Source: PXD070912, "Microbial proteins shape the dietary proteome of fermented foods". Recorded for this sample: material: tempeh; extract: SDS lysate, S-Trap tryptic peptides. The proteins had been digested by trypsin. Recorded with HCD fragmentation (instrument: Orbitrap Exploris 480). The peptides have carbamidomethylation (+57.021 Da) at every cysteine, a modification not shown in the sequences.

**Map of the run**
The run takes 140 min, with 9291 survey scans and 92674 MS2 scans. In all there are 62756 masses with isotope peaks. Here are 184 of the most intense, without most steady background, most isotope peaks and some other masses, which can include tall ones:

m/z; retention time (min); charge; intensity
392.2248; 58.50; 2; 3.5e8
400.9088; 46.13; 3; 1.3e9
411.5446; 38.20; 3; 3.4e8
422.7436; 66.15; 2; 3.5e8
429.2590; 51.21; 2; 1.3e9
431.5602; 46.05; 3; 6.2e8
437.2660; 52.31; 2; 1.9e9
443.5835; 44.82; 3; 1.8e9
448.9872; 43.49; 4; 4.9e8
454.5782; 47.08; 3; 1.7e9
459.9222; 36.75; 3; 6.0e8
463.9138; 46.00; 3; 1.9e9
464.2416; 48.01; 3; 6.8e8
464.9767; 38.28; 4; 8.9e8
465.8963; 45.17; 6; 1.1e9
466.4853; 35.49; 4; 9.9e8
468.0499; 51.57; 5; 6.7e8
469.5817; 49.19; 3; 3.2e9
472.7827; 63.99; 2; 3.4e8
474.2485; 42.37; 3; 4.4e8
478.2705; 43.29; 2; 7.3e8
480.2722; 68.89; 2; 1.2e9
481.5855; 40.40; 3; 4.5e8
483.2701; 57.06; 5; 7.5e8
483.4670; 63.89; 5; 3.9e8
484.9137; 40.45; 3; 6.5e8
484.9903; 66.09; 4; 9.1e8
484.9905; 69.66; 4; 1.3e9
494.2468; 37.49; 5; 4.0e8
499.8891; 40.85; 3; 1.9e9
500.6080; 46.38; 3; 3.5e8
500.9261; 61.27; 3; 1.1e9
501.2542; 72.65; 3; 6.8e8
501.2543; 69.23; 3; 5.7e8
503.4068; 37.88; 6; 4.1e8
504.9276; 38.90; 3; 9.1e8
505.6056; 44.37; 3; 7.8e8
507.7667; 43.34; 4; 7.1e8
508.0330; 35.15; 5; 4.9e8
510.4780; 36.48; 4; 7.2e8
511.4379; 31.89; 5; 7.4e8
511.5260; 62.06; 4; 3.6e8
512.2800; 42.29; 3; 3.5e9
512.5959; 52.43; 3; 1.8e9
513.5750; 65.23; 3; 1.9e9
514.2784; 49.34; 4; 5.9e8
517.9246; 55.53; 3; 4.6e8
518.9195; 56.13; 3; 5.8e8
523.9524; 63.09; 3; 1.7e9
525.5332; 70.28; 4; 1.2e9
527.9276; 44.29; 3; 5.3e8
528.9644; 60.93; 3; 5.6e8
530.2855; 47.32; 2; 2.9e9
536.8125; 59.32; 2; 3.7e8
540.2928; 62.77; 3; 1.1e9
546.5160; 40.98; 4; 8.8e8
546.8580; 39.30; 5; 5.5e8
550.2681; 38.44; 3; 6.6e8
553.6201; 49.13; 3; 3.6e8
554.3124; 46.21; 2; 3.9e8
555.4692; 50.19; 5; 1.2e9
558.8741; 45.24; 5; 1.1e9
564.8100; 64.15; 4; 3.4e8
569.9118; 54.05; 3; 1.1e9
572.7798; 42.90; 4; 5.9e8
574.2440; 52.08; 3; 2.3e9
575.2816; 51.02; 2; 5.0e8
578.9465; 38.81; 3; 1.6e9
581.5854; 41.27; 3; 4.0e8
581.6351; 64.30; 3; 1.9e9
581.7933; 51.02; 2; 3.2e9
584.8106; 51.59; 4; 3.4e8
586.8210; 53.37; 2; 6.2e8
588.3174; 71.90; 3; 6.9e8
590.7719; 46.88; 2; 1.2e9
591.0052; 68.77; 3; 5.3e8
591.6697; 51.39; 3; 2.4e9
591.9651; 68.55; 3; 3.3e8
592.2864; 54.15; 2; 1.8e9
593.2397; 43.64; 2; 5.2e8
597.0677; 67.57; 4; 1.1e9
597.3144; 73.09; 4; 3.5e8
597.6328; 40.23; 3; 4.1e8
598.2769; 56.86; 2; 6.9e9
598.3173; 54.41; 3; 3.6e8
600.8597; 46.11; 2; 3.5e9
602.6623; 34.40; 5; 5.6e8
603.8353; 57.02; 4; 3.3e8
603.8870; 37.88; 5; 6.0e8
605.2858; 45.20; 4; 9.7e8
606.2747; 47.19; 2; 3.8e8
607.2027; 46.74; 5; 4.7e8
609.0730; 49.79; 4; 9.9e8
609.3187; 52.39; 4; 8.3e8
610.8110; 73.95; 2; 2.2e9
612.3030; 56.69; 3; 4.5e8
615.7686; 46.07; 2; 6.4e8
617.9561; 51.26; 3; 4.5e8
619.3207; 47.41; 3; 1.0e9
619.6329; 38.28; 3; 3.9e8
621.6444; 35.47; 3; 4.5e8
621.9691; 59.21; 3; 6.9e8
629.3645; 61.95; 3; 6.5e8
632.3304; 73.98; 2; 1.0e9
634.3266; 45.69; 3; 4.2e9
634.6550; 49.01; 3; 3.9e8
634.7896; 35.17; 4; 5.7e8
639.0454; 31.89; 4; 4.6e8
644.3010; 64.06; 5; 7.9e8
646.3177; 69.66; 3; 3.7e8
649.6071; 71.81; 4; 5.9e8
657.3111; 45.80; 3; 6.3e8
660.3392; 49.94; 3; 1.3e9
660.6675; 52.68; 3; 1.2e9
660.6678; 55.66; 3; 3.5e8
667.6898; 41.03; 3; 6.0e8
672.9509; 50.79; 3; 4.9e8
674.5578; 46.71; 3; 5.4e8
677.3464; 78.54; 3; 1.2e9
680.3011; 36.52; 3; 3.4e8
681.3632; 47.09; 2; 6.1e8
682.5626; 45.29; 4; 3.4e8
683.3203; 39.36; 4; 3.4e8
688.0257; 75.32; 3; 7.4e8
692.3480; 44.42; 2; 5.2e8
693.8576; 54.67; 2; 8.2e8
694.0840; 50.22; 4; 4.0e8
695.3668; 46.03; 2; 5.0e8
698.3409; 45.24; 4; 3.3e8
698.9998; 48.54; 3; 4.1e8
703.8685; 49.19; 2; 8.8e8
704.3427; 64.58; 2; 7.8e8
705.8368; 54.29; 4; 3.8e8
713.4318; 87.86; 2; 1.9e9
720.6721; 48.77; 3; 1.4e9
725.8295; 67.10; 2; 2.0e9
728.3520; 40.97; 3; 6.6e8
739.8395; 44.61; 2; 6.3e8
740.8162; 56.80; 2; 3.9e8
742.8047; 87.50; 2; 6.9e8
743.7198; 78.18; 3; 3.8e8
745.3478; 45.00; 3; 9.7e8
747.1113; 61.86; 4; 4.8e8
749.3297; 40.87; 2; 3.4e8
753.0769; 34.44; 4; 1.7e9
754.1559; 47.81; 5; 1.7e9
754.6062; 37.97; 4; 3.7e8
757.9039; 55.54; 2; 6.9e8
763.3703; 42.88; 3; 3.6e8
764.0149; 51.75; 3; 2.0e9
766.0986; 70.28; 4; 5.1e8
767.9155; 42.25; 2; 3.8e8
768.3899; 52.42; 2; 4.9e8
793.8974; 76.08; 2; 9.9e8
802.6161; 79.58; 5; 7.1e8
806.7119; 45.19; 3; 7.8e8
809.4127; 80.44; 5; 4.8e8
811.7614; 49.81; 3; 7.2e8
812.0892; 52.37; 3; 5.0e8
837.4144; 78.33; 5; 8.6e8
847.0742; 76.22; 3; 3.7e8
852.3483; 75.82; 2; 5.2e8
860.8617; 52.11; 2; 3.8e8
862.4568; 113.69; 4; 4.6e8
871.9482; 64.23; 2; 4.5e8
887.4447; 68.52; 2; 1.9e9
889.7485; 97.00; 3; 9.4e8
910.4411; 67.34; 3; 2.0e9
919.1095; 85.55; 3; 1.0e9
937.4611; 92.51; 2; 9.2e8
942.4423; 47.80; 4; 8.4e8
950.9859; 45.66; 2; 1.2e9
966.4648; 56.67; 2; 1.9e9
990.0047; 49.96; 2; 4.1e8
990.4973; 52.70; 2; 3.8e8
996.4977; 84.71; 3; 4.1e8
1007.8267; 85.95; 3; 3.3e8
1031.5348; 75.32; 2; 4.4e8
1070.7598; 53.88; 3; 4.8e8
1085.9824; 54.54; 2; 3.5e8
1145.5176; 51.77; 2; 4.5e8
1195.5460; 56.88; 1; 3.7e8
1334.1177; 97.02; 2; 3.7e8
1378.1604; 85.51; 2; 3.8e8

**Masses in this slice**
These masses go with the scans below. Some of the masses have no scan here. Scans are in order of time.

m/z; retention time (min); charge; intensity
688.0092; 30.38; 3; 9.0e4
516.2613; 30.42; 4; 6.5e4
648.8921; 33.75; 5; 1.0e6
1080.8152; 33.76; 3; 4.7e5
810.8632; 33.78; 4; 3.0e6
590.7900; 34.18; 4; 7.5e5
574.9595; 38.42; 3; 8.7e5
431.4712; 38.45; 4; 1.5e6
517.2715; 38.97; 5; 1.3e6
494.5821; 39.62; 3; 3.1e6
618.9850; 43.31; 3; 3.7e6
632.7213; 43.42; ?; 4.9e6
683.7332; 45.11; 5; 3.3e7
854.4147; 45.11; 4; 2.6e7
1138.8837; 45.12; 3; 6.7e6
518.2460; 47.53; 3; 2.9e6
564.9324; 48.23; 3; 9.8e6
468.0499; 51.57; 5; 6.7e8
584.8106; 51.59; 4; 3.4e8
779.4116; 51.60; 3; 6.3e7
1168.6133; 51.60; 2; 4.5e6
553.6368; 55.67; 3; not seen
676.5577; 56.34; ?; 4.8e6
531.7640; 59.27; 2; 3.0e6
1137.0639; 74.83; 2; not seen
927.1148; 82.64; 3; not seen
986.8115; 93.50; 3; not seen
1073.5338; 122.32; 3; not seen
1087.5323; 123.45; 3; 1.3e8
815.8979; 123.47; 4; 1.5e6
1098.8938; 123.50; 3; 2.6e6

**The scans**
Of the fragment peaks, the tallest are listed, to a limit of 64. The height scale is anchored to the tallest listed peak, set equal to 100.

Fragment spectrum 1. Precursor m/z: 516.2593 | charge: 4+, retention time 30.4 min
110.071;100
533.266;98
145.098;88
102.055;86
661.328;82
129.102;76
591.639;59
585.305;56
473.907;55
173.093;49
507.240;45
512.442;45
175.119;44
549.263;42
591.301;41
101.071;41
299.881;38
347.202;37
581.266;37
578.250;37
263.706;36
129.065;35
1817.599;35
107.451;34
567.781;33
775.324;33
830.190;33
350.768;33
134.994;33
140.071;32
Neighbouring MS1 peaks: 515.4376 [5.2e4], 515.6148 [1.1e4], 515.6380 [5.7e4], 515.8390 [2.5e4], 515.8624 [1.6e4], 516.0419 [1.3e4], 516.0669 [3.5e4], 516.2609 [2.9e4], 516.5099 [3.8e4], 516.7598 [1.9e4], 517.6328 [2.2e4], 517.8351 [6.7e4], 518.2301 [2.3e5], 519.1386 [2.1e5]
Peptide: TAQAKENTKENVSGAGETAR [90%]
Assignments:
* 101.071 = Q immonium
* 102.055 = E immonium
* 145.098 = a(2)
* 173.093 = b(2)
* 175.119 = y(1)
* 347.202 = y(3)
* 533.266 = y(5)
* 661.328 = y(7)

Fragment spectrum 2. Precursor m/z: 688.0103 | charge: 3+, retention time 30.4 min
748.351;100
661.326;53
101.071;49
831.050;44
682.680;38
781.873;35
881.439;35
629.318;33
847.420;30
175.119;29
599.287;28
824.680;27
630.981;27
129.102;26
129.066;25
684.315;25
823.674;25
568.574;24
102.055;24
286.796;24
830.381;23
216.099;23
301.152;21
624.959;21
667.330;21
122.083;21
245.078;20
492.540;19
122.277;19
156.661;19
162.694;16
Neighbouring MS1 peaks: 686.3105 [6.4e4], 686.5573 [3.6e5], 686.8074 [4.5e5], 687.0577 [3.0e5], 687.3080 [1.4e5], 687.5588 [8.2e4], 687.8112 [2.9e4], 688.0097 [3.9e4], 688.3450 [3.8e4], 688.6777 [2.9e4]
Peptide: TAQAKENTKENVSGAGETAR [90%]
Assignments:
* 101.071 = Q immonium
* 102.055 = E immonium
* 175.119 = y(1)
* 216.099 = int. SGA
* 301.152 = b(3)
* 599.287 = b(11)-H2O²⁺
* 629.318 = b(6)
* 661.326 = y(7)
* 748.351 = y(8)
* 781.873 = y(15)²⁺
* 847.420 = y(9)
* 881.439 = y(17)²⁺

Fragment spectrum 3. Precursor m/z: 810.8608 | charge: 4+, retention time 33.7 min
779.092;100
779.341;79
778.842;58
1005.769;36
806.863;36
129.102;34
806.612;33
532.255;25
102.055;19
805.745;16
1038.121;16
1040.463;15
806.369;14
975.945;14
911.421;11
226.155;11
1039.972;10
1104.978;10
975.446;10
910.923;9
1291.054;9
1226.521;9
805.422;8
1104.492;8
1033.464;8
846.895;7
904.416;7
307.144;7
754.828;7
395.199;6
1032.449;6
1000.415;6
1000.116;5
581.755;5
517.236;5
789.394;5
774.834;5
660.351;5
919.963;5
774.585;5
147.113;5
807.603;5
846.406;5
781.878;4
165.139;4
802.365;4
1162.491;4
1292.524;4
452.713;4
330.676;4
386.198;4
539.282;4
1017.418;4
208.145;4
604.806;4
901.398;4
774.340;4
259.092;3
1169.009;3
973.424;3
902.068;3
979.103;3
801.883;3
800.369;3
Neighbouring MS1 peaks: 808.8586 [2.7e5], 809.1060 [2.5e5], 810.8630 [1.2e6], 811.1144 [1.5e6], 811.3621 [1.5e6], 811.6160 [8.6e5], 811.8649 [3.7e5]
Peptide: KPPTDEQQQRPQEEEEEEEDEKPQCK [99%]
Assignments:
* 102.055 = E immonium
* 129.102 = y(1)-H2O
* 147.113 = y(1)
* 208.145 = b(2)-H2O
* 226.155 = b(2)
* 307.144 = y(2)
* 330.676 = y(5)²⁺
* 386.198 = y(6)-H2O²⁺
* 395.199 = y(6)²⁺
* 452.713 = y(7)²⁺
* 517.236 = y(8)²⁺
* 532.255 = y(4)
* 539.282 = b(5)
* 581.755 = y(9)²⁺
* 604.806 = b(10)²⁺
* 660.351 = y(5)
* 778.842 = y(25)⁴⁺
* 779.092 = y(25)⁴⁺ 13C
* 779.341 = y(25)⁴⁺ 13C2
* 781.878 = b(13)²⁺
* 789.394 = y(6)
* 806.369 = prec-H2O⁴⁺
* 806.612 = prec-NH3⁴⁺
* 806.863 = prec-NH3⁴⁺ 13C
* 846.406 = b(14)²⁺
* 901.398 = y(21)³⁺
* 904.416 = y(7)
* 910.923 = b(15)²⁺
* 911.421 = b(15)²⁺ 13C
* 973.424 = y(23)³⁺
* 975.446 = b(16)²⁺
* 975.945 = b(16)²⁺ 13C
* 1005.769 = y(24)³⁺
* 1033.464 = y(8)
* 1038.121 = y(25)³⁺
* 1039.972 = b(17)²⁺
* 1104.492 = b(18)²⁺
* 1162.491 = y(9)
* 1169.009 = b(19)²⁺
* 1226.521 = b(20)²⁺
* 1291.054 = b(21)²⁺

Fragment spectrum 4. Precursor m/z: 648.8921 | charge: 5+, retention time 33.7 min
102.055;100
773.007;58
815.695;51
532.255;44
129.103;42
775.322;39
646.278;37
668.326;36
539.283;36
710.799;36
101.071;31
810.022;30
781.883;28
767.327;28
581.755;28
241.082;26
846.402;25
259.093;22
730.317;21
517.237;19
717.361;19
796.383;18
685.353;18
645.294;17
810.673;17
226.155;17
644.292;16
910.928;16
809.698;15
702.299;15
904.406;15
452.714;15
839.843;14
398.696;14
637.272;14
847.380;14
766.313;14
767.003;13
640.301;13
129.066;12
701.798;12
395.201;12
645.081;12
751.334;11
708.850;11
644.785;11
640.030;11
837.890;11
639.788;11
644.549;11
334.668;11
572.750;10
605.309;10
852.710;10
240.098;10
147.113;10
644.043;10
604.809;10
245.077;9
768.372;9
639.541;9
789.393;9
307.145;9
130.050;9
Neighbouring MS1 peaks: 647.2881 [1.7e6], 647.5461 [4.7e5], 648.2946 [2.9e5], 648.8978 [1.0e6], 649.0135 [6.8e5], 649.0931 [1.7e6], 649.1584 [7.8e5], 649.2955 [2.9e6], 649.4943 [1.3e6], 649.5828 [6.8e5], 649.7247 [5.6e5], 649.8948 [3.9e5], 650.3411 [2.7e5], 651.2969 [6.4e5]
Same neutral mass as scan 3, in a different charge state and at about the same time. Shared peaks include scan 3's y(1), y(2), y(4), y(6), y(6)²⁺, y(7)²⁺, y(8)²⁺ and y(9)²⁺.
Peptide: KPPTDEQQQRPQEEEEEEEDEKPQCK [99%]
Assignments:
* 101.071 = Q immonium
* 102.055 = E immonium
* 129.103 = y(1)-H2O
* 147.113 = y(1)
* 226.155 = b(2)
* 241.082 = int. EE-H2O
* 245.077 = int. DE
* 259.093 = int. EE
* 307.145 = y(2)
* 334.668 = b(6)²⁺
* 395.201 = y(6)²⁺
* 398.696 = b(7)²⁺
* 452.714 = y(7)²⁺
* 517.237 = y(8)²⁺
* 532.255 = y(4)
* 539.283 = b(5)
* 572.750 = y(9)-H2O²⁺
* 581.755 = y(9)²⁺
* 604.809 = b(10)²⁺
* 605.309 = b(10)²⁺ 13C
* 637.272 = y(10)-H2O²⁺
* 645.294 = prec-H2O⁵⁺
* 646.278 = y(10)²⁺
* 668.326 = b(6)
* 701.798 = y(11)-H2O²⁺
* 702.299 = y(11)-H2O²⁺ 13C
* 708.850 = b(12)-NH3²⁺
* 710.799 = y(11)²⁺
* 717.361 = b(12)²⁺
* 730.317 = y(17)³⁺
* 766.313 = y(12)-H2O²⁺
* 773.007 = y(18)³⁺
* 775.322 = y(12)²⁺
* 781.883 = b(13)²⁺
* 789.393 = y(6)
* 796.383 = b(7)
* 815.695 = y(19)³⁺
* 837.890 = b(14)-NH3²⁺
* 839.843 = y(13)²⁺
* 846.402 = b(14)²⁺
* 910.928 = b(15)²⁺

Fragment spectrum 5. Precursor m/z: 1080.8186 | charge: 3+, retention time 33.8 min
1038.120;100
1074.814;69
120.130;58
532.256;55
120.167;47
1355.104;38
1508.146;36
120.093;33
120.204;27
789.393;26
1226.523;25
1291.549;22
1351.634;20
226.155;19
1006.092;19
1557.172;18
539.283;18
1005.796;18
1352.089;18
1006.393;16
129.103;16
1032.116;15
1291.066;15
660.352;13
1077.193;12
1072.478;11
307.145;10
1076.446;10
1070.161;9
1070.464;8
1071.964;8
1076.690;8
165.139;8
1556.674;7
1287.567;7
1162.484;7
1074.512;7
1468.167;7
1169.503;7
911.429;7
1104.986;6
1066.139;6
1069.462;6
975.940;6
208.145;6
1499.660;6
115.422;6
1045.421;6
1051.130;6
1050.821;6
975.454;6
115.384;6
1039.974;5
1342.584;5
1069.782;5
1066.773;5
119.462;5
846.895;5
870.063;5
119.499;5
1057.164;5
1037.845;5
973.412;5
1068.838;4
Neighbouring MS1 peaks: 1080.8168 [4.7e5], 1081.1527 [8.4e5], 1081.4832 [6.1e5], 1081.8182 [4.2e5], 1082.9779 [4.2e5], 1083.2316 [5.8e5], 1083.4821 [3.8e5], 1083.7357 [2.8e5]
The same neutral mass as scan 4, at another charge and at about the same time. The peaks in common include that scan's b(2), b(5), y(2), y(4) and y(6).
Peptide: KPPTDEQQQRPQEEEEEEEDEKPQCK [90%]
Assignments:
* 129.103 = y(1)-H2O
* 208.145 = b(2)-H2O
* 226.155 = b(2)
* 307.145 = y(2)
* 532.256 = y(4)
* 539.283 = b(5)
* 660.352 = y(5)
* 789.393 = y(6)
* 973.412 = y(23)³⁺
* 975.454 = b(16)²⁺
* 1038.120 = y(25)³⁺
* 1039.974 = b(17)²⁺
* 1074.814 = prec-H2O³⁺
* 1226.523 = b(20)²⁺
* 1291.549 = y(10)
* 1342.584 = y(21)-H2O²⁺
* 1355.104 = b(22)²⁺
* 1508.146 = y(24)²⁺
* 1556.674 = y(25)²⁺
* 1557.172 = y(25)²⁺ 13C

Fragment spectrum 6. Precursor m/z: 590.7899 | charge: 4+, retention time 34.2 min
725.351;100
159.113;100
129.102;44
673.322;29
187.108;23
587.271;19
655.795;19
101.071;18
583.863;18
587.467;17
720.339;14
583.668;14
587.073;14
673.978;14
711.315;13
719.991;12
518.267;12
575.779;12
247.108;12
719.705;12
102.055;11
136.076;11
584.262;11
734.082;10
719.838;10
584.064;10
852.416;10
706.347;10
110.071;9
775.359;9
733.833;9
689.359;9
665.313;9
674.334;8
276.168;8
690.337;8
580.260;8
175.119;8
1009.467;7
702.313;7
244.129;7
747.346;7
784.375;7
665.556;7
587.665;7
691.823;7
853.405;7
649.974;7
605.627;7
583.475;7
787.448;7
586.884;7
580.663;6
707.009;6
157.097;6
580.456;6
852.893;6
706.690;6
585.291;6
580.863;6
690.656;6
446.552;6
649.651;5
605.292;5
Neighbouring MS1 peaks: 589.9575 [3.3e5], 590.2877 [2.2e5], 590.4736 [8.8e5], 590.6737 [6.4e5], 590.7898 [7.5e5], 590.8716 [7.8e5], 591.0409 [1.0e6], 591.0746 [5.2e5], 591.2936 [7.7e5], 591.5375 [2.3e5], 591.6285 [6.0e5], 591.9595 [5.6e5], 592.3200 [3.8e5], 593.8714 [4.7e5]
Peptide: SVGVADQHQQEEHQLDQQKR [65%]; something unlisted [35%]
Assignments:
* 101.071 = Q immonium
* 102.055 = E immonium
* 110.071 = H immonium
* 159.113 = a(2)
* 175.119 = y(1)
* 187.108 = b(2)
* 244.129 = b(3)
* 518.267 = y(8)-NH3²⁺
* 649.651 = y(15)³⁺
* 673.322 = y(16)³⁺
* 706.347 = y(17)³⁺
* 725.351 = y(18)³⁺
* 787.448 = y(6)
* 852.416 = y(13)²⁺
* 1009.467 = y(16)²⁺

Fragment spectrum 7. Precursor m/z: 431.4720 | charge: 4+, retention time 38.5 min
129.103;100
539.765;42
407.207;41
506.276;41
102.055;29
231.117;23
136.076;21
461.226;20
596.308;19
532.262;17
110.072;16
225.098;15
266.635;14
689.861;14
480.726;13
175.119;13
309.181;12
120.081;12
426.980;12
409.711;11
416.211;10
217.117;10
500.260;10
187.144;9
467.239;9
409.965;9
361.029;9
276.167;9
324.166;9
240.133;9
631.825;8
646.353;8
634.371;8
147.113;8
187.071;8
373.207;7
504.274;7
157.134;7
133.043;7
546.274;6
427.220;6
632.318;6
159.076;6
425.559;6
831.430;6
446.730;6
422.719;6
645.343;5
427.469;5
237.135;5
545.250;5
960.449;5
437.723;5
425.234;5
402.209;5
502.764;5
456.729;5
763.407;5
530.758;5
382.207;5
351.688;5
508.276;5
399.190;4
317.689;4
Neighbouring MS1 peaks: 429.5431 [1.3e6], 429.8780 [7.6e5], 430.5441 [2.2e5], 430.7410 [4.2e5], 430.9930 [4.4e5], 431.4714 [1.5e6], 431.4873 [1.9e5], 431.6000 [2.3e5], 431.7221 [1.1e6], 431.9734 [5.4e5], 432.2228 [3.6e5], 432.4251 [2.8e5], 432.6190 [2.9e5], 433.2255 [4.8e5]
Peptide: SHVHALGEEEKVMTR [99%]
Assignments:
* 102.055 = E immonium
* 110.072 = H immonium
* 159.076 = int. GE-CO
* 175.119 = y(1)
* 187.071 = int. GE
* 225.098 = b(2)
* 231.117 = b(4)²⁺
* 237.135 = int. HV
* 266.635 = b(5)²⁺
* 276.167 = y(2)
* 309.181 = y(5)-NH3²⁺
* 317.689 = y(5)²⁺
* 324.166 = b(3)
* 351.688 = b(7)²⁺
* 373.207 = y(6)-H2O²⁺
* 382.207 = y(6)²⁺
* 407.207 = y(3)
* 409.711 = y(14)⁴⁺
* 409.965 = y(14)⁴⁺ 13C
* 416.211 = b(8)²⁺
* 427.220 = prec-NH3⁴⁺
* 427.469 = prec-NH3⁴⁺ 13C
* 437.723 = y(7)-H2O²⁺
* 446.730 = y(7)²⁺
* 461.226 = b(4)
* 467.239 = y(12)³⁺
* 480.726 = b(9)²⁺
* 500.260 = y(13)³⁺
* 506.276 = y(4)
* 530.758 = y(9)-H2O²⁺
* 532.262 = b(5)
* 539.765 = y(9)²⁺
* 545.250 = b(10)²⁺
* 596.308 = y(10)²⁺
* 631.825 = y(11)²⁺
* 634.371 = y(5)
* 645.343 = b(6)
* 763.407 = y(6)
* 960.449 = b(9)

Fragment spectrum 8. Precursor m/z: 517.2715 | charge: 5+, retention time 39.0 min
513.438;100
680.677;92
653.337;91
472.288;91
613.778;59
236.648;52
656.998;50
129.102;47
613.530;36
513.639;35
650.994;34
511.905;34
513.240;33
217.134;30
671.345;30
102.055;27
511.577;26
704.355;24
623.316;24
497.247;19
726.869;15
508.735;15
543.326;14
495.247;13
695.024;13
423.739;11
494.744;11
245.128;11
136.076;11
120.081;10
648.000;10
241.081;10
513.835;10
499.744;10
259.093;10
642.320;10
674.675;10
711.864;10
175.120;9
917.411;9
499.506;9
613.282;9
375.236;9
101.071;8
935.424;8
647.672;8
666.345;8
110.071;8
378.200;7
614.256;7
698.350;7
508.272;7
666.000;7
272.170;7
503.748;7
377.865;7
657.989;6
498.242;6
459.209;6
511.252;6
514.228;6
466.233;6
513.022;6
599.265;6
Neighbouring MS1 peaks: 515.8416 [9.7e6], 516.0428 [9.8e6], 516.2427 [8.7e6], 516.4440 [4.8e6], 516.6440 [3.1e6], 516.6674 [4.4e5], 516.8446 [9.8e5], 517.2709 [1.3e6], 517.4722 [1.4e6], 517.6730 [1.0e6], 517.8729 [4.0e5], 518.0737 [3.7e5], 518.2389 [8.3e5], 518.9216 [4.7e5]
Peptide: RDDAPRPGQPGGQGPRPAGTAAPVRT [60%]; something unlisted [40%]
Assignments:
* 101.071 = Q immonium
* 102.055 = y(1)-H2O
* 236.648 = y(4)²⁺
* 272.170 = y(5)²⁺
* 375.236 = y(3)
* 472.288 = y(4)
* 497.247 = b(9)²⁺
* 543.326 = y(5)
* 623.316 = b(19)³⁺
* 656.998 = b(20)³⁺
* 680.677 = b(21)³⁺
* 704.355 = b(22)³⁺

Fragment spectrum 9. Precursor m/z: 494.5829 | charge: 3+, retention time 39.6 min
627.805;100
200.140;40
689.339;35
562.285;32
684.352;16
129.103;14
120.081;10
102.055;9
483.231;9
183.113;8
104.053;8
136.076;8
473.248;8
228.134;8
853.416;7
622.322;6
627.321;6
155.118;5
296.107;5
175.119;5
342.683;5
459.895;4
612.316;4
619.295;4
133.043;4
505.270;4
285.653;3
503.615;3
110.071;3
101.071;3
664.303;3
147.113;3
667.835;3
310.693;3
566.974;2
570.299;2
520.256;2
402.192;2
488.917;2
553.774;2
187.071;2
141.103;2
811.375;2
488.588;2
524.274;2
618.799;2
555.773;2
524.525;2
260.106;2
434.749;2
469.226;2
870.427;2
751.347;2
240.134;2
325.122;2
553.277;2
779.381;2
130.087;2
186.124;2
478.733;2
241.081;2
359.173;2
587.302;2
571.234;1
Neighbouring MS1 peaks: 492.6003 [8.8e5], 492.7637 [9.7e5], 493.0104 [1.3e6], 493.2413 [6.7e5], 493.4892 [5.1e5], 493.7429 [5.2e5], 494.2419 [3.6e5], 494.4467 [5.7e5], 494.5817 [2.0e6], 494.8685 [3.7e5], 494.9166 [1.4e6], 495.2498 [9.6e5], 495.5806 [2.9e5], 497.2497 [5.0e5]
Peptide: NLMNRPEGPPNSR [99%]
Assignments:
* 102.055 = E immonium
* 104.053 = M immonium
* 175.119 = y(1)
* 187.071 = int. EG
* 200.140 = a(2)
* 228.134 = b(2)
* 285.653 = y(5)²⁺
* 359.173 = b(3)
* 402.192 = int. MNR
* 473.248 = y(4)
* 553.277 = y(5)-NH3
* 553.774 = b(10)²⁺
* 562.285 = y(10)²⁺
* 570.299 = y(5)
* 618.799 = y(11)-H2O²⁺
* 619.295 = y(11)-NH3²⁺
* 627.321 = y(6)
* 627.805 = y(11)²⁺
* 684.352 = y(12)²⁺
* 853.416 = y(8)

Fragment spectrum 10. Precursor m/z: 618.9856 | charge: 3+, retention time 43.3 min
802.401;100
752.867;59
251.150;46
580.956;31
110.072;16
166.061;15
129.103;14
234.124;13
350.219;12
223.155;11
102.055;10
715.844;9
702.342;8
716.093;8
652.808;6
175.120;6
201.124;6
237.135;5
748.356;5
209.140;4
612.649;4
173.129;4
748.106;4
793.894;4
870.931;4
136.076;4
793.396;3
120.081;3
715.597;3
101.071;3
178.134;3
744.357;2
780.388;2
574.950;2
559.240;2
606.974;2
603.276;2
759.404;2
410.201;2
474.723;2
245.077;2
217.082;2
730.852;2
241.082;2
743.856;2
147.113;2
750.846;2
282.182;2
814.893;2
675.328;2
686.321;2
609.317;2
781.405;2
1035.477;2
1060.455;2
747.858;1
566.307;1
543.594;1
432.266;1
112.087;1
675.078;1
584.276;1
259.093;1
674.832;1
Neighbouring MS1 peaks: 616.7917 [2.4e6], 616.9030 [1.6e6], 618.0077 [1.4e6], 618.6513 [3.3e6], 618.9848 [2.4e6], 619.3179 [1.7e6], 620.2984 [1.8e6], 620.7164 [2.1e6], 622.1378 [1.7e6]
Peptide: LHVTVVQEEEEETRR picked at isotope +1 [99%]
Assignments:
* 101.071 = Q immonium
* 102.055 = E immonium
* 110.072 = H immonium
* 112.087 = R-NH3 immonium
* 173.129 = int. VT-CO
* 175.120 = y(1)
* 201.124 = int. VT
* 209.140 = int. HV-CO
* 223.155 = a(2)
* 237.135 = int. HV
* 241.082 = int. EE-H2O
* 251.150 = b(2)
* 259.093 = int. EE
* 350.219 = b(3)
* 410.201 = y(6)²⁺
* 432.266 = y(3)
* 474.723 = y(7)²⁺
* 580.956 = y(14)³⁺
* 603.276 = y(9)²⁺
* 612.649 = prec-H2O³⁺
* 652.808 = y(10)²⁺
* 702.342 = y(11)²⁺
* 743.856 = y(12)-H2O²⁺
* 744.357 = y(12)-NH3²⁺
* 752.867 = y(12)²⁺
* 793.396 = y(13)-H2O²⁺
* 793.894 = y(13)-NH3²⁺
* 802.401 = y(13)²⁺
* 870.931 = y(14)²⁺
* 1060.455 = y(8)-NH3

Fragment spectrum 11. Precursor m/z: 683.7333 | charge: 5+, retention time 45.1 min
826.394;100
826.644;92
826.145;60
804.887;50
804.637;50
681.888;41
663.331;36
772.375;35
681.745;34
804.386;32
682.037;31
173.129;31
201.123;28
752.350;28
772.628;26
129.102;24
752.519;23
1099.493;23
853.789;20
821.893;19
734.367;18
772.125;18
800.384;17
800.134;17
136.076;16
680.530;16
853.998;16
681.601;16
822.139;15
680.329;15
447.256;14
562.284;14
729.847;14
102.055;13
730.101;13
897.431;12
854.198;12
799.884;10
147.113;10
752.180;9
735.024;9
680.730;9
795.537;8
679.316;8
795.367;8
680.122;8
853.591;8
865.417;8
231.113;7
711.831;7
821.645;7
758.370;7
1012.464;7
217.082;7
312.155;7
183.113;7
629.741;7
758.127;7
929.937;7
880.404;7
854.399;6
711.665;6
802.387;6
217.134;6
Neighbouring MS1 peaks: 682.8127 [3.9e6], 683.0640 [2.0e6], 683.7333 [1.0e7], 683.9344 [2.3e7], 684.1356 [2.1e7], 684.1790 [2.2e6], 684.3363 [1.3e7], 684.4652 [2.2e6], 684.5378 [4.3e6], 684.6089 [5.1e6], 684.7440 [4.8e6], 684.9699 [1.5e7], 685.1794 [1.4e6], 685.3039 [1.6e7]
Peptide: LSEGLGFKHDQESKESTTNKVSDYATDTAQK [90%]
Assignments:
* 102.055 = E immonium
* 129.102 = y(1)-H2O
* 136.076 = Y immonium
* 147.113 = y(1)
* 173.129 = a(2)
* 183.113 = b(2)-H2O
* 201.123 = b(2)
* 312.155 = b(3)-H2O
* 447.256 = y(4)
* 562.284 = y(5)
* 663.331 = y(6)
* 680.329 = prec-NH3⁵⁺
* 680.530 = prec-NH3⁵⁺ 13C
* 680.730 = prec-NH3⁵⁺ 13C2
* 734.367 = y(7)
* 735.024 = y(20)³⁺
* 821.893 = y(15)²⁺
* 865.417 = y(16)²⁺
* 880.404 = y(8)-NH3
* 897.431 = y(8)
* 929.937 = y(17)²⁺
* 1012.464 = y(9)
* 1099.493 = y(10)

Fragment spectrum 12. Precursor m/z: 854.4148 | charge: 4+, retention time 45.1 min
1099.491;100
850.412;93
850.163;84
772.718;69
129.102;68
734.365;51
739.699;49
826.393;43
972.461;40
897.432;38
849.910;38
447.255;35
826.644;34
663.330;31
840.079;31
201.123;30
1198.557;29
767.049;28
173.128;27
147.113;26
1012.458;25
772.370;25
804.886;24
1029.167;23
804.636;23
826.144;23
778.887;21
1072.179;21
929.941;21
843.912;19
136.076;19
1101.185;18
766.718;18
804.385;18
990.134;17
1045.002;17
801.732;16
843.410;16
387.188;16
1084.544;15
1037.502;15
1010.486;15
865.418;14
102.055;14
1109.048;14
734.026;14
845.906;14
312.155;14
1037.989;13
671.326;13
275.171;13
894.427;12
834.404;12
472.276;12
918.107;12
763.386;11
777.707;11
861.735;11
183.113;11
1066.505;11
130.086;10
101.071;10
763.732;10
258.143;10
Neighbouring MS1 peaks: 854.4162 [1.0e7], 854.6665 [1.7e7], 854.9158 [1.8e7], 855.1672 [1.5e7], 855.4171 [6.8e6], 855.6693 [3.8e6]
Same neutral mass as scan 11, at another charge and at about the same time. Shared peaks include that scan's y(4), y(6), y(7), y(8), y(9), y(10), y(16)²⁺ and y(17)²⁺.
Peptide: LSEGLGFKHDQESKESTTNKVSDYATDTAQK [99%]
Assignments:
* 101.071 = Q immonium
* 102.055 = E immonium
* 129.102 = y(1)-H2O
* 130.086 = y(1)-NH3
* 136.076 = Y immonium
* 147.113 = y(1)
* 173.128 = a(2)
* 183.113 = b(2)-H2O
* 201.123 = b(2)
* 258.143 = y(2)-NH3
* 275.171 = y(2)
* 312.155 = b(3)-H2O
* 387.188 = b(4)
* 447.255 = y(4)
* 663.330 = y(6)
* 671.326 = b(12)²⁺
* 734.365 = y(7)
* 739.699 = b(20)³⁺
* 772.718 = b(21)³⁺
* 777.707 = y(21)³⁺
* 778.887 = b(14)²⁺
* 801.732 = b(22)³⁺
* 804.385 = y(29)⁴⁺
* 804.636 = y(29)⁴⁺ 13C
* 804.886 = y(29)⁴⁺ 13C2
* 826.144 = y(30)⁴⁺
* 826.393 = y(30)⁴⁺ 13C
* 826.644 = y(30)⁴⁺ 13C2
* 834.404 = b(15)-H2O²⁺
* 840.079 = b(23)³⁺
* 843.410 = b(15)²⁺
* 843.912 = b(15)²⁺ 13C
* 849.910 = prec-H2O⁴⁺
* 850.163 = prec-NH3⁴⁺
* 850.412 = prec-NH3⁴⁺ 13C
* 861.735 = y(23)³⁺
* 865.418 = y(16)²⁺
* 894.427 = b(24)³⁺
* 897.432 = y(8)
* 918.107 = b(25)³⁺
* 929.941 = y(17)²⁺
* 972.461 = y(26)³⁺
* 990.134 = b(27)³⁺
* 1012.458 = y(9)
* 1029.167 = y(28)³⁺
* 1037.502 = y(19)²⁺
* 1045.002 = b(19)²⁺
* 1072.179 = y(29)³⁺
* 1084.544 = b(10)
* 1099.491 = y(10)
* 1101.185 = y(30)³⁺
* 1109.048 = b(20)²⁺
* 1198.557 = y(11)

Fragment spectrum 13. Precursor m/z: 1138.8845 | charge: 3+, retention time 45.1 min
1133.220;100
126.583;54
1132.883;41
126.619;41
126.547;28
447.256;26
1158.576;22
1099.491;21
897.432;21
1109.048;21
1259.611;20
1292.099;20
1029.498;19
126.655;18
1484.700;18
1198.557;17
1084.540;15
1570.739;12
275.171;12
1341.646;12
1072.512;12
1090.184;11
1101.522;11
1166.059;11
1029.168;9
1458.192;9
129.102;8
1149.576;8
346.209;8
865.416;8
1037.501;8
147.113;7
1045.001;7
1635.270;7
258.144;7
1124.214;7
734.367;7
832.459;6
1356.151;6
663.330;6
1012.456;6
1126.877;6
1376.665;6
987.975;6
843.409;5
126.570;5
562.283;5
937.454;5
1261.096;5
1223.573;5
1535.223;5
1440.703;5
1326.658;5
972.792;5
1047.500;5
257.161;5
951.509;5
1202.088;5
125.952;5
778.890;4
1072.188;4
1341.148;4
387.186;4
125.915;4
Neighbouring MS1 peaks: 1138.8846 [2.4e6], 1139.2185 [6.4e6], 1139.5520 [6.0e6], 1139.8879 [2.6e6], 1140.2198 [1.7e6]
The same neutral mass as scan 11, in a different charge state and at about the same time. Shared peaks include that scan's y(4), y(5), y(6), y(7), y(8), y(9), y(10) and y(16)²⁺.
Peptide: LSEGLGFKHDQESKESTTNKVSDYATDTAQK [99%]
Assignments:
* 129.102 = y(1)-H2O
* 147.113 = y(1)
* 257.161 = y(2)-H2O
* 258.144 = y(2)-NH3
* 275.171 = y(2)
* 346.209 = y(3)
* 387.186 = b(4)
* 447.256 = y(4)
* 562.283 = y(5)
* 663.330 = y(6)
* 734.367 = y(7)
* 778.890 = b(14)²⁺
* 832.459 = b(8)
* 843.409 = b(15)²⁺
* 865.416 = y(16)²⁺
* 897.432 = y(8)
* 937.454 = b(17)²⁺
* 951.509 = b(9)-H2O
* 987.975 = b(18)²⁺
* 1012.456 = y(9)
* 1029.168 = y(28)³⁺
* 1029.498 = y(28)³⁺ 13C
* 1037.501 = y(19)²⁺
* 1045.001 = b(19)²⁺
* 1084.540 = b(10)
* 1099.491 = y(10)
* 1109.048 = b(20)²⁺
* 1132.883 = prec-H2O³⁺
* 1133.220 = prec-NH3³⁺
* 1149.576 = b(21)-H2O²⁺
* 1158.576 = b(21)²⁺
* 1166.059 = y(21)²⁺
* 1198.557 = y(11)
* 1202.088 = b(22)²⁺
* 1223.573 = y(22)²⁺
* 1259.611 = b(23)²⁺
* 1292.099 = y(23)²⁺
* 1326.658 = y(12)
* 1341.148 = b(24)²⁺
* 1341.646 = b(12)
* 1356.151 = y(24)²⁺
* 1376.665 = b(25)²⁺
* 1440.703 = y(13)
* 1458.192 = y(26)²⁺
* 1484.700 = b(27)²⁺
* 1535.223 = b(28)²⁺
* 1570.739 = b(29)²⁺

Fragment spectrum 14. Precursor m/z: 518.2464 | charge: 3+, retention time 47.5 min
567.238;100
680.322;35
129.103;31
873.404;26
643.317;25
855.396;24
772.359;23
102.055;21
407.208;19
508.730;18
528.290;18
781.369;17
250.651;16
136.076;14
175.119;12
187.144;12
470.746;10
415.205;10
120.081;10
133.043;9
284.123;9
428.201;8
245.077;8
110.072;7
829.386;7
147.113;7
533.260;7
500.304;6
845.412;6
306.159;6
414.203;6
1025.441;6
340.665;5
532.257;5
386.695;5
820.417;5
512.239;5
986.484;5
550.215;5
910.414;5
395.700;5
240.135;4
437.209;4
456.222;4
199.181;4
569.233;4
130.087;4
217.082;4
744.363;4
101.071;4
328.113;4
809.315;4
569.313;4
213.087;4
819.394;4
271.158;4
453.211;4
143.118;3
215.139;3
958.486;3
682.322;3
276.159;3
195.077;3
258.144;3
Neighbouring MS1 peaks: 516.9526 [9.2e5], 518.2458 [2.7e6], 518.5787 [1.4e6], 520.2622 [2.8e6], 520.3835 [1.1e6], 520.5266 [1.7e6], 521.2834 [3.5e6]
Peptide: SRNGIDETICTMR [99%]
Assignments:
* 102.055 = E immonium
* 133.043 = C(cam) immonium
* 175.119 = y(1)
* 187.144 = int. TI-CO
* 215.139 = int. TI
* 217.082 = int. DE-CO
* 245.077 = int. DE
* 284.123 = y(4)²⁺
* 306.159 = y(2)
* 340.665 = y(5)²⁺
* 407.208 = y(3)
* 415.205 = b(4)
* 428.201 = b(8)-H2O²⁺
* 437.209 = b(8)²⁺
* 512.239 = prec-H2O³⁺
* 528.290 = b(5)
* 550.215 = y(4)-NH3
* 567.238 = y(4)
* 643.317 = b(6)
* 680.322 = y(5)
* 744.363 = a(7)
* 772.359 = b(7)
* 781.369 = y(6)
* 845.412 = a(8)
* 855.396 = b(8)-H2O
* 873.404 = b(8)
* 910.414 = y(7)
* 986.484 = b(9)
* 1025.441 = y(8)

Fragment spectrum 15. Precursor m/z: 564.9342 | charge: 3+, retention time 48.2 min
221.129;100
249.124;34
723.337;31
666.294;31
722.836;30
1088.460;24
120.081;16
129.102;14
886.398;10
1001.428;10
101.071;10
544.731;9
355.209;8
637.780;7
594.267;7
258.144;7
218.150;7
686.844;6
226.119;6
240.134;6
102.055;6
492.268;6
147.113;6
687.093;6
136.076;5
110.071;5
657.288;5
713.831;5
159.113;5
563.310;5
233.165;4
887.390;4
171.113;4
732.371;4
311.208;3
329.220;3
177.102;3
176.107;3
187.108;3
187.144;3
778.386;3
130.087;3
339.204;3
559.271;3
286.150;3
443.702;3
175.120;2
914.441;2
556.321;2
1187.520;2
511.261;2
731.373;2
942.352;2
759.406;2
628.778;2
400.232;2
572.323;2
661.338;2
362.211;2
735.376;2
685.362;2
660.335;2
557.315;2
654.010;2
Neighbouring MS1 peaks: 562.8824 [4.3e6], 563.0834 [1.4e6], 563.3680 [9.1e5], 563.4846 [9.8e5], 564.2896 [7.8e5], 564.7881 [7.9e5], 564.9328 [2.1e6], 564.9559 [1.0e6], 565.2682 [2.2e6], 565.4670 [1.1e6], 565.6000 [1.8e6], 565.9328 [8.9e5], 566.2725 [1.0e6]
Peptide: TFLGSVSDYCAHHAK [99%]
Assignments:
* 110.071 = H immonium
* 120.081 = F immonium
* 129.102 = y(1)-H2O
* 130.087 = y(1)-NH3
* 136.076 = Y immonium
* 147.113 = y(1)
* 159.113 = int. SV-CO
* 171.113 = int. LG
* 187.108 = int. SV
* 218.150 = y(2)
* 221.129 = a(2)
* 240.134 = int. LGS-H2O
* 249.124 = b(2)
* 258.144 = int. LGS
* 355.209 = y(3)
* 362.211 = b(3)
* 443.702 = y(7)²⁺
* 492.268 = y(4)
* 544.731 = y(9)²⁺
* 563.310 = y(5)
* 594.267 = y(10)²⁺
* 628.778 = y(11)-H2O²⁺
* 637.780 = y(11)²⁺
* 657.288 = y(12)-H2O²⁺
* 666.294 = y(12)²⁺
* 713.831 = y(13)-H2O²⁺
* 722.836 = y(13)²⁺
* 723.337 = y(6)
* 886.398 = y(7)
* 1001.428 = y(8)
* 1088.460 = y(9)
* 1187.520 = y(10)

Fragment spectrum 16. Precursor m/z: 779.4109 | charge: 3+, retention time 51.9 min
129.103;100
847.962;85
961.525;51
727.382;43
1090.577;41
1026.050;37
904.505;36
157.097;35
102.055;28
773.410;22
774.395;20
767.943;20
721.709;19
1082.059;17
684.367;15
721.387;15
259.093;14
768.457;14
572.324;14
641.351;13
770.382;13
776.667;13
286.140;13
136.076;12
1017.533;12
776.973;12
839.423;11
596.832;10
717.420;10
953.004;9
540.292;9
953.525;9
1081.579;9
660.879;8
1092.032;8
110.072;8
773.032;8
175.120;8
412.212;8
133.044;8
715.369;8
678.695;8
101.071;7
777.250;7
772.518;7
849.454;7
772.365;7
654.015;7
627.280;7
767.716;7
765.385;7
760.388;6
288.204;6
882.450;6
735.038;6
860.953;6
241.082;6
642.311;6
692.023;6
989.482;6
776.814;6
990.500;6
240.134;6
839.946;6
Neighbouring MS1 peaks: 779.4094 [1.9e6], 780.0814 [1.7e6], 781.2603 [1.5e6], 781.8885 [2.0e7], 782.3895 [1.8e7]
Peptide: GVEENICTLKLHENIARPSR [99%]
Assignments:
* 102.055 = E immonium
* 110.072 = H immonium
* 129.103 = a(2)
* 133.044 = C(cam) immonium
* 157.097 = b(2)
* 175.120 = y(1)
* 241.082 = int. EE-H2O
* 259.093 = int. EE
* 286.140 = b(3)
* 540.292 = y(9)²⁺
* 596.832 = y(10)²⁺
* 642.311 = b(6)
* 660.879 = y(11)²⁺
* 684.367 = y(17)³⁺
* 717.420 = y(12)²⁺
* 727.382 = y(18)³⁺
* 767.943 = y(13)²⁺
* 773.410 = prec-H2O³⁺
* 847.962 = y(14)²⁺
* 904.505 = y(15)²⁺
* 953.004 = y(16)-NH3²⁺
* 961.525 = y(16)²⁺
* 1017.533 = y(17)-NH3²⁺
* 1026.050 = y(17)²⁺
* 1082.059 = y(18)-NH3²⁺
* 1090.577 = y(18)²⁺

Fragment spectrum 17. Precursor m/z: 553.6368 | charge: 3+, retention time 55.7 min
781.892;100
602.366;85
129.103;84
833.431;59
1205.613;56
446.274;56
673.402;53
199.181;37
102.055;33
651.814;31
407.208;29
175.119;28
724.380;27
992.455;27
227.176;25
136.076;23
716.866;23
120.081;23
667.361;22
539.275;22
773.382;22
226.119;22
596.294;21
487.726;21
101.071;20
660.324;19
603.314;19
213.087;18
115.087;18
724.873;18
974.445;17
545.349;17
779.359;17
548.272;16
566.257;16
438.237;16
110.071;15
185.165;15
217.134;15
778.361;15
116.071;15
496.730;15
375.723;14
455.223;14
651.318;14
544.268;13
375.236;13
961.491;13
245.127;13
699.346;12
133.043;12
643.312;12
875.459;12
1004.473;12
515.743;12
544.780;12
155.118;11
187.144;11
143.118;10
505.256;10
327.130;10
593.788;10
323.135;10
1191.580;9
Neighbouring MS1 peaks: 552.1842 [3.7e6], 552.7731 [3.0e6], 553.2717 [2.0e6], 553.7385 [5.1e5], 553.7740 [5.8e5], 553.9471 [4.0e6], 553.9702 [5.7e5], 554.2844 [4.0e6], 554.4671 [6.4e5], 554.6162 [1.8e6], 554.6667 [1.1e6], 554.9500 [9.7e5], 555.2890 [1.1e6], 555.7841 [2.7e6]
Peptide: LLIQNQDEMIKTGR [90%]
Assignments:
* 101.071 = Q immonium
* 102.055 = E immonium
* 175.119 = y(1)
* 199.181 = a(2)
* 227.176 = b(2)
* 539.275 = y(9)²⁺
* 596.294 = y(10)²⁺
* 651.318 = y(11)-H2O²⁺
* 651.814 = y(11)-NH3²⁺
* 660.324 = y(11)²⁺
* 716.866 = y(12)²⁺
* 1191.580 = y(10)

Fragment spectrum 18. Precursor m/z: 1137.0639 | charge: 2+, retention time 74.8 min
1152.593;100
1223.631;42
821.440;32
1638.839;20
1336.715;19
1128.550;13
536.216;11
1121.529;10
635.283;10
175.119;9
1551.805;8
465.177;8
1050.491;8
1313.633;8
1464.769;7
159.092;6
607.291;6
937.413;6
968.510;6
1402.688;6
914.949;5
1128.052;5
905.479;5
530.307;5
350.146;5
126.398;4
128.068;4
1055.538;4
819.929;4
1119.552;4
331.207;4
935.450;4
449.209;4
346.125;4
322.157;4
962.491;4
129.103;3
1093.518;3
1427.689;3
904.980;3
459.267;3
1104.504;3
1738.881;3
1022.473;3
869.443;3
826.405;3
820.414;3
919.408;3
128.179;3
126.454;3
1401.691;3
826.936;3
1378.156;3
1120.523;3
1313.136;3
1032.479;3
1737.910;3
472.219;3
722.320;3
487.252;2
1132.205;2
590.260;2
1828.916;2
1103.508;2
Peptide: WYDAVSSQLAPSFPGHAQGVR [99%]
Assignments:
* 159.092 = W immonium
* 175.119 = y(1)
* 322.157 = a(2)
* 331.207 = y(3)
* 350.146 = b(2)
* 459.267 = y(4)
* 465.177 = b(3)
* 530.307 = y(5)
* 536.216 = b(4)
* 607.291 = a(5)
* 635.283 = b(5)
* 722.320 = b(6)
* 819.929 = y(16)²⁺
* 821.440 = y(8)
* 904.980 = y(18)²⁺
* 905.479 = y(18)²⁺ 13C
* 919.408 = b(8)-H2O
* 937.413 = b(8)
* 962.491 = y(19)²⁺
* 968.510 = y(9)
* 1032.479 = b(9)-H2O
* 1050.491 = b(9)
* 1055.538 = y(10)
* 1103.508 = b(10)-H2O
* 1104.504 = b(10)-NH3
* 1121.529 = b(10)
* 1128.052 = prec-H2O²⁺
* 1128.550 = prec-NH3²⁺
* 1152.593 = y(11)
* 1223.631 = y(12)
* 1336.715 = y(13)
* 1464.769 = y(14)
* 1551.805 = y(15)
* 1638.839 = y(16)
* 1737.910 = y(17)

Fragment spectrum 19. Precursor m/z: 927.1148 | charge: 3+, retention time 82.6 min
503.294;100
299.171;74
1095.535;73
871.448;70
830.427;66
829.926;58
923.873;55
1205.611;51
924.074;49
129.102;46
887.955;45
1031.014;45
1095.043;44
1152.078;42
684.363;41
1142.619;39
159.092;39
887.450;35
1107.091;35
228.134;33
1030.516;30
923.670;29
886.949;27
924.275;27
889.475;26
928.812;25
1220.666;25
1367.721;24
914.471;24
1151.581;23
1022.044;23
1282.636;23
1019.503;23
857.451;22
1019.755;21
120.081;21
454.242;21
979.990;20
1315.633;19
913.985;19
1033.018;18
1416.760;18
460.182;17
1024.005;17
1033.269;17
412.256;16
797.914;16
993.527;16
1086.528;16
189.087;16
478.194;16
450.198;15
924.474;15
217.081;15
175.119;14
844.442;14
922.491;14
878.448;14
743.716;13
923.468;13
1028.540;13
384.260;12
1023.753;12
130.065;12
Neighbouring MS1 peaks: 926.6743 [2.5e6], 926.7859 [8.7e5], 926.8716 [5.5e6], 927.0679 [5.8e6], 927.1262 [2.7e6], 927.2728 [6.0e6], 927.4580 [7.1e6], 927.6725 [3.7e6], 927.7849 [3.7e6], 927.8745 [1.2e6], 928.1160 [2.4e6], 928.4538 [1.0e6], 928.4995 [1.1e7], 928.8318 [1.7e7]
Peptide: SEGGFIETWNPNNKPFQCAGVALSR [85%]; something unlisted [15%]
Assignments:
* 120.081 = F immonium
* 159.092 = W immonium
* 175.119 = y(1)
* 189.087 = a(2)
* 217.081 = b(2)
* 228.134 = int. AGV
* 299.171 = int. AGVA
* 450.198 = a(5)
* 454.242 = int. PNNK
* 460.182 = b(5)-H2O
* 478.194 = b(5)
* 829.926 = y(15)²⁺
* 830.427 = y(15)²⁺ 13C
* 886.949 = y(16)²⁺
* 887.450 = y(16)²⁺ 13C
* 887.955 = y(16)²⁺ 13C2
* 979.990 = y(17)²⁺
* 1030.516 = y(18)²⁺
* 1031.014 = y(18)²⁺ 13C
* 1086.528 = y(19)-NH3²⁺
* 1095.043 = y(19)²⁺
* 1151.581 = y(20)²⁺
* 1152.078 = y(20)²⁺ 13C
* 1205.611 = y(11)

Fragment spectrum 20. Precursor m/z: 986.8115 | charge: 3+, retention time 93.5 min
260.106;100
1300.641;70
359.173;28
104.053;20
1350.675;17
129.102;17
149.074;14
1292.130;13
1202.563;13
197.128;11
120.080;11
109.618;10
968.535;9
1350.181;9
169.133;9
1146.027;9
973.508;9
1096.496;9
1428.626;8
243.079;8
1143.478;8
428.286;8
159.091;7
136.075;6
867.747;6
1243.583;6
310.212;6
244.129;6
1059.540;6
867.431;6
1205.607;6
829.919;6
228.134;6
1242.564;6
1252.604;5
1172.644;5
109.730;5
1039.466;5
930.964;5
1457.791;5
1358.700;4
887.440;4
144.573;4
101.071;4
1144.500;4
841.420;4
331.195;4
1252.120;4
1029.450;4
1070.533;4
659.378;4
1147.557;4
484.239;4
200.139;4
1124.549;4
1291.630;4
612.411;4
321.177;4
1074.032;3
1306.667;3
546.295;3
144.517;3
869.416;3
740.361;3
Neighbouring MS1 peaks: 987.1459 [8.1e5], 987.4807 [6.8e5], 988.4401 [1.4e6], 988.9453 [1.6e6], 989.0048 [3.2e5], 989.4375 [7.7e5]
Peptide: MQVPVLVDLNGNHLWVNCEQQYSSK [99%]
Assignments:
* 101.071 = Q immonium
* 104.053 = M immonium
* 129.102 = y(1)-H2O
* 136.075 = Y immonium
* 159.091 = W immonium
* 169.133 = int. VP-CO
* 197.128 = int. VP
* 200.139 = int. QV-CO
* 228.134 = int. QV
* 243.079 = b(2)-NH3
* 260.106 = b(2)
* 310.212 = int. PVL
* 321.177 = y(3)
* 359.173 = b(3)
* 484.239 = y(4)
* 740.361 = y(6)
* 867.431 = y(22)³⁺
* 869.416 = y(7)
* 1029.450 = y(8)
* 1096.496 = y(18)²⁺
* 1143.478 = y(9)
* 1146.027 = y(19)²⁺
* 1202.563 = y(20)²⁺
* 1242.564 = y(10)
* 1243.583 = y(21)-NH3²⁺
* 1252.120 = y(21)²⁺
* 1291.630 = y(22)-H2O²⁺
* 1292.130 = y(22)-NH3²⁺
* 1300.641 = y(22)²⁺
* 1350.181 = y(23)²⁺
* 1350.675 = y(23)²⁺ 13C
* 1428.626 = y(11)

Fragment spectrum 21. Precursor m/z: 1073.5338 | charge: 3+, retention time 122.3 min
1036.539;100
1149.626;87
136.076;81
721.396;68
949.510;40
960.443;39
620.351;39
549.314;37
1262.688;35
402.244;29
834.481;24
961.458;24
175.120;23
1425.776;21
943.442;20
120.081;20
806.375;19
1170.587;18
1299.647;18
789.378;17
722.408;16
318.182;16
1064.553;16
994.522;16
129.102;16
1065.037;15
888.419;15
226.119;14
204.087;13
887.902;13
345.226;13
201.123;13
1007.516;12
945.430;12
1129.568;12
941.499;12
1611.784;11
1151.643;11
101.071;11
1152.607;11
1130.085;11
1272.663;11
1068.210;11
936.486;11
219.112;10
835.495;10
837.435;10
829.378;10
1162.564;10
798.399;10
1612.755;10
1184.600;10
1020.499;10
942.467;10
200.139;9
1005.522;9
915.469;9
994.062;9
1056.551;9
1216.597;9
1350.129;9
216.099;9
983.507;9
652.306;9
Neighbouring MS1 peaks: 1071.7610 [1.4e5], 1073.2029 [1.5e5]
Peptide: DFVLDNEGNPLSNGGTYYILSDITAFGGIR [90%]
Assignments:
* 120.081 = F immonium
* 136.076 = Y immonium
* 175.120 = y(1)
* 201.123 = int. LS
* 216.099 = int. GGT
* 219.112 = int. AF
* 345.226 = y(3)
* 402.244 = y(4)
* 549.314 = y(5)
* 620.351 = y(6)
* 721.396 = y(7)
* 834.481 = y(8)
* 949.510 = y(9)
* 1036.539 = y(10)
* 1149.626 = y(11)
* 1184.600 = y(23)-H2O²⁺
* 1425.776 = y(13)

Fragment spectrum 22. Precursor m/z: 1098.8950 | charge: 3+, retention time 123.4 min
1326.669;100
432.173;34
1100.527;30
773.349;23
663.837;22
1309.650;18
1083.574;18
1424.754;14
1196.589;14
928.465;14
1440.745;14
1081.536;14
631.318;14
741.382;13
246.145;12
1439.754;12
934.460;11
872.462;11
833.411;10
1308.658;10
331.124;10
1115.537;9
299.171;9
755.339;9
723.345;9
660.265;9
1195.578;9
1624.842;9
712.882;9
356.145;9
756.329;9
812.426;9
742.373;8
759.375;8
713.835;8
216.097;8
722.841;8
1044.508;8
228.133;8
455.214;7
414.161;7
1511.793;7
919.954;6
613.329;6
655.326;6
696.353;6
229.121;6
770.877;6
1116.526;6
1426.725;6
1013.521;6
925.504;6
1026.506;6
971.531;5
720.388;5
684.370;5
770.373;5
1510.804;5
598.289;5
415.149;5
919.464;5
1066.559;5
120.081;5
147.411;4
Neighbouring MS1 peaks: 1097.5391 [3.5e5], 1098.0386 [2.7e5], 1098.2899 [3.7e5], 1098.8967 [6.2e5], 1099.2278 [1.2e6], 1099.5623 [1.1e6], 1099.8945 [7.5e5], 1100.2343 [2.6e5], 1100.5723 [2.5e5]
Peptide: TNDTPMIGTLAGANSLLNALPEEVIQHTFNL [99%]
Assignments:
* 120.081 = F immonium
* 216.097 = b(2)
* 228.133 = y(2)-H2O
* 229.121 = y(2)-NH3
* 246.145 = y(2)
* 299.171 = int. LNA
* 331.124 = b(3)
* 356.145 = int. PEE
* 414.161 = b(4)-H2O
* 415.149 = b(4)-NH3
* 432.173 = b(4)
* 455.214 = int. PEEV
* 631.318 = y(5)
* 655.326 = y(11)-NH3²⁺
* 660.265 = b(6)
* 663.837 = y(11)²⁺
* 696.353 = int. PEEVIQ
* 720.388 = y(12)²⁺
* 755.339 = b(7)-H2O
* 756.329 = b(7)-NH3
* 759.375 = y(6)
* 773.349 = b(7)
* 872.462 = y(7)
* 971.531 = y(8)
* 1044.508 = b(10)
* 1115.537 = b(11)
* 1308.658 = y(11)-H2O
* 1309.650 = y(11)-NH3
* 1326.669 = y(11)
* 1439.754 = y(12)
* 1510.804 = y(13)
* 1624.842 = y(14)

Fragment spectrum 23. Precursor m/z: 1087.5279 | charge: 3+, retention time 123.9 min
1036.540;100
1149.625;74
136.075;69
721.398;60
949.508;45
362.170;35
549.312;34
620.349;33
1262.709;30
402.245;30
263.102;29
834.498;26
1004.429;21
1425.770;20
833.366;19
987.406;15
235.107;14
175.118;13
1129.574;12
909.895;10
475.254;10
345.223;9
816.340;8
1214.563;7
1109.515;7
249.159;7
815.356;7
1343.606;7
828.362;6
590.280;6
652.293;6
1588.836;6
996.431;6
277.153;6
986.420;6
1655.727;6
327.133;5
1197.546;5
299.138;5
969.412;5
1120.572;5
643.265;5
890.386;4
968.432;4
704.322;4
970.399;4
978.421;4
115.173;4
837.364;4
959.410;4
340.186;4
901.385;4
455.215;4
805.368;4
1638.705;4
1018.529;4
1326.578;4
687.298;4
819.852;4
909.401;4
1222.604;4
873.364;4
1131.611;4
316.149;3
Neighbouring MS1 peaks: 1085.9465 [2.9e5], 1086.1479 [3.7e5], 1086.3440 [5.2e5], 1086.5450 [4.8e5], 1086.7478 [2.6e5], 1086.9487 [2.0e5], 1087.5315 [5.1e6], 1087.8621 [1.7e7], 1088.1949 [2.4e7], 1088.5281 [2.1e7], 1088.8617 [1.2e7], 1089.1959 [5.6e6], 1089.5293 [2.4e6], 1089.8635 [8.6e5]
Compared with scan 21, the neutral mass is about 41.98 Da heavier. Shared peaks include that scan's y(4), y(5), y(6), y(7), y(9), y(10), y(11) and y(13).
Peptide: [+42.0106]-DFVLDNEGNPLSNGGTYYILSDITAFGGIR [90%]
Assignments:
* 136.075 = Y immonium
* 175.118 = y(1)
* 249.159 = int. YI-CO
* 277.153 = int. YI
* 299.138 = int. YY-CO
* 316.149 = int. LSD
* 327.133 = int. YY
* 345.223 = y(3)
* 402.245 = y(4)
* 475.254 = y(9)²⁺
* 549.312 = y(5)
* 620.349 = y(6)
* 721.398 = y(7)
* 949.508 = y(9)
* 1018.529 = y(10)-H2O
* 1036.540 = y(10)
* 1131.611 = y(11)-H2O
* 1149.625 = y(11)
* 1262.709 = y(12)
* 1326.578 = b(12)-NH3
* 1343.606 = b(12)
* 1425.770 = y(13)
* 1588.836 = y(14)
* 1655.727 = b(16)-NH3

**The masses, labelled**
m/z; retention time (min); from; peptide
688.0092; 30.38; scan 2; TAQAKENTKENVSGAGETAR
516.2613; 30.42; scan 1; TAQAKENTKENVSGAGETAR
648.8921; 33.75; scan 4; KPPTDEQQQRPQEEEEEEEDEKPQCK
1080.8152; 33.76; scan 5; KPPTDEQQQRPQEEEEEEEDEKPQCK
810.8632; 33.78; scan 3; KPPTDEQQQRPQEEEEEEEDEKPQCK
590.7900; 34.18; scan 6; SVGVADQHQQEEHQLDQQKR (uncertain)
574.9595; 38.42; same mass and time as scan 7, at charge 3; SHVHALGEEEKVMTR
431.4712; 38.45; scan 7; SHVHALGEEEKVMTR
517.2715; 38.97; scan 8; RDDAPRPGQPGGQGPRPAGTAAPVRT (uncertain)
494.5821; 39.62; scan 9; NLMNRPEGPPNSR
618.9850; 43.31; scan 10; LHVTVVQEEEEETRR picked at isotope +1
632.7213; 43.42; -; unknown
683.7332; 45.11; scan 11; LSEGLGFKHDQESKESTTNKVSDYATDTAQK
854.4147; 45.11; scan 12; LSEGLGFKHDQESKESTTNKVSDYATDTAQK
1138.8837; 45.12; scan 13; LSEGLGFKHDQESKESTTNKVSDYATDTAQK
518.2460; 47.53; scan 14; SRNGIDETICTMR
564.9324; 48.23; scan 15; TFLGSVSDYCAHHAK
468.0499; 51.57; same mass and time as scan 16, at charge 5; GVEENICTLKLHENIARPSR
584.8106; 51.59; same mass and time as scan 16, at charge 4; GVEENICTLKLHENIARPSR
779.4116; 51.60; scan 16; GVEENICTLKLHENIARPSR
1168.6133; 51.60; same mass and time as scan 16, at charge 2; GVEENICTLKLHENIARPSR
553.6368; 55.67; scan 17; LLIQNQDEMIKTGR
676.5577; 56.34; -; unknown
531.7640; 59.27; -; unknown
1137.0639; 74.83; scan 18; WYDAVSSQLAPSFPGHAQGVR
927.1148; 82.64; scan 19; SEGGFIETWNPNNKPFQCAGVALSR
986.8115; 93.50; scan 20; MQVPVLVDLNGNHLWVNCEQQYSSK
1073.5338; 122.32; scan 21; DFVLDNEGNPLSNGGTYYILSDITAFGGIR
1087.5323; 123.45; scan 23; [+42.0106]-DFVLDNEGNPLSNGGTYYILSDITAFGGIR
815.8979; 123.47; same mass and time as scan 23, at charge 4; [+42.0106]-DFVLDNEGNPLSNGGTYYILSDITAFGGIR
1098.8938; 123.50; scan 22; TNDTPMIGTLAGANSLLNALPEEVIQHTFNL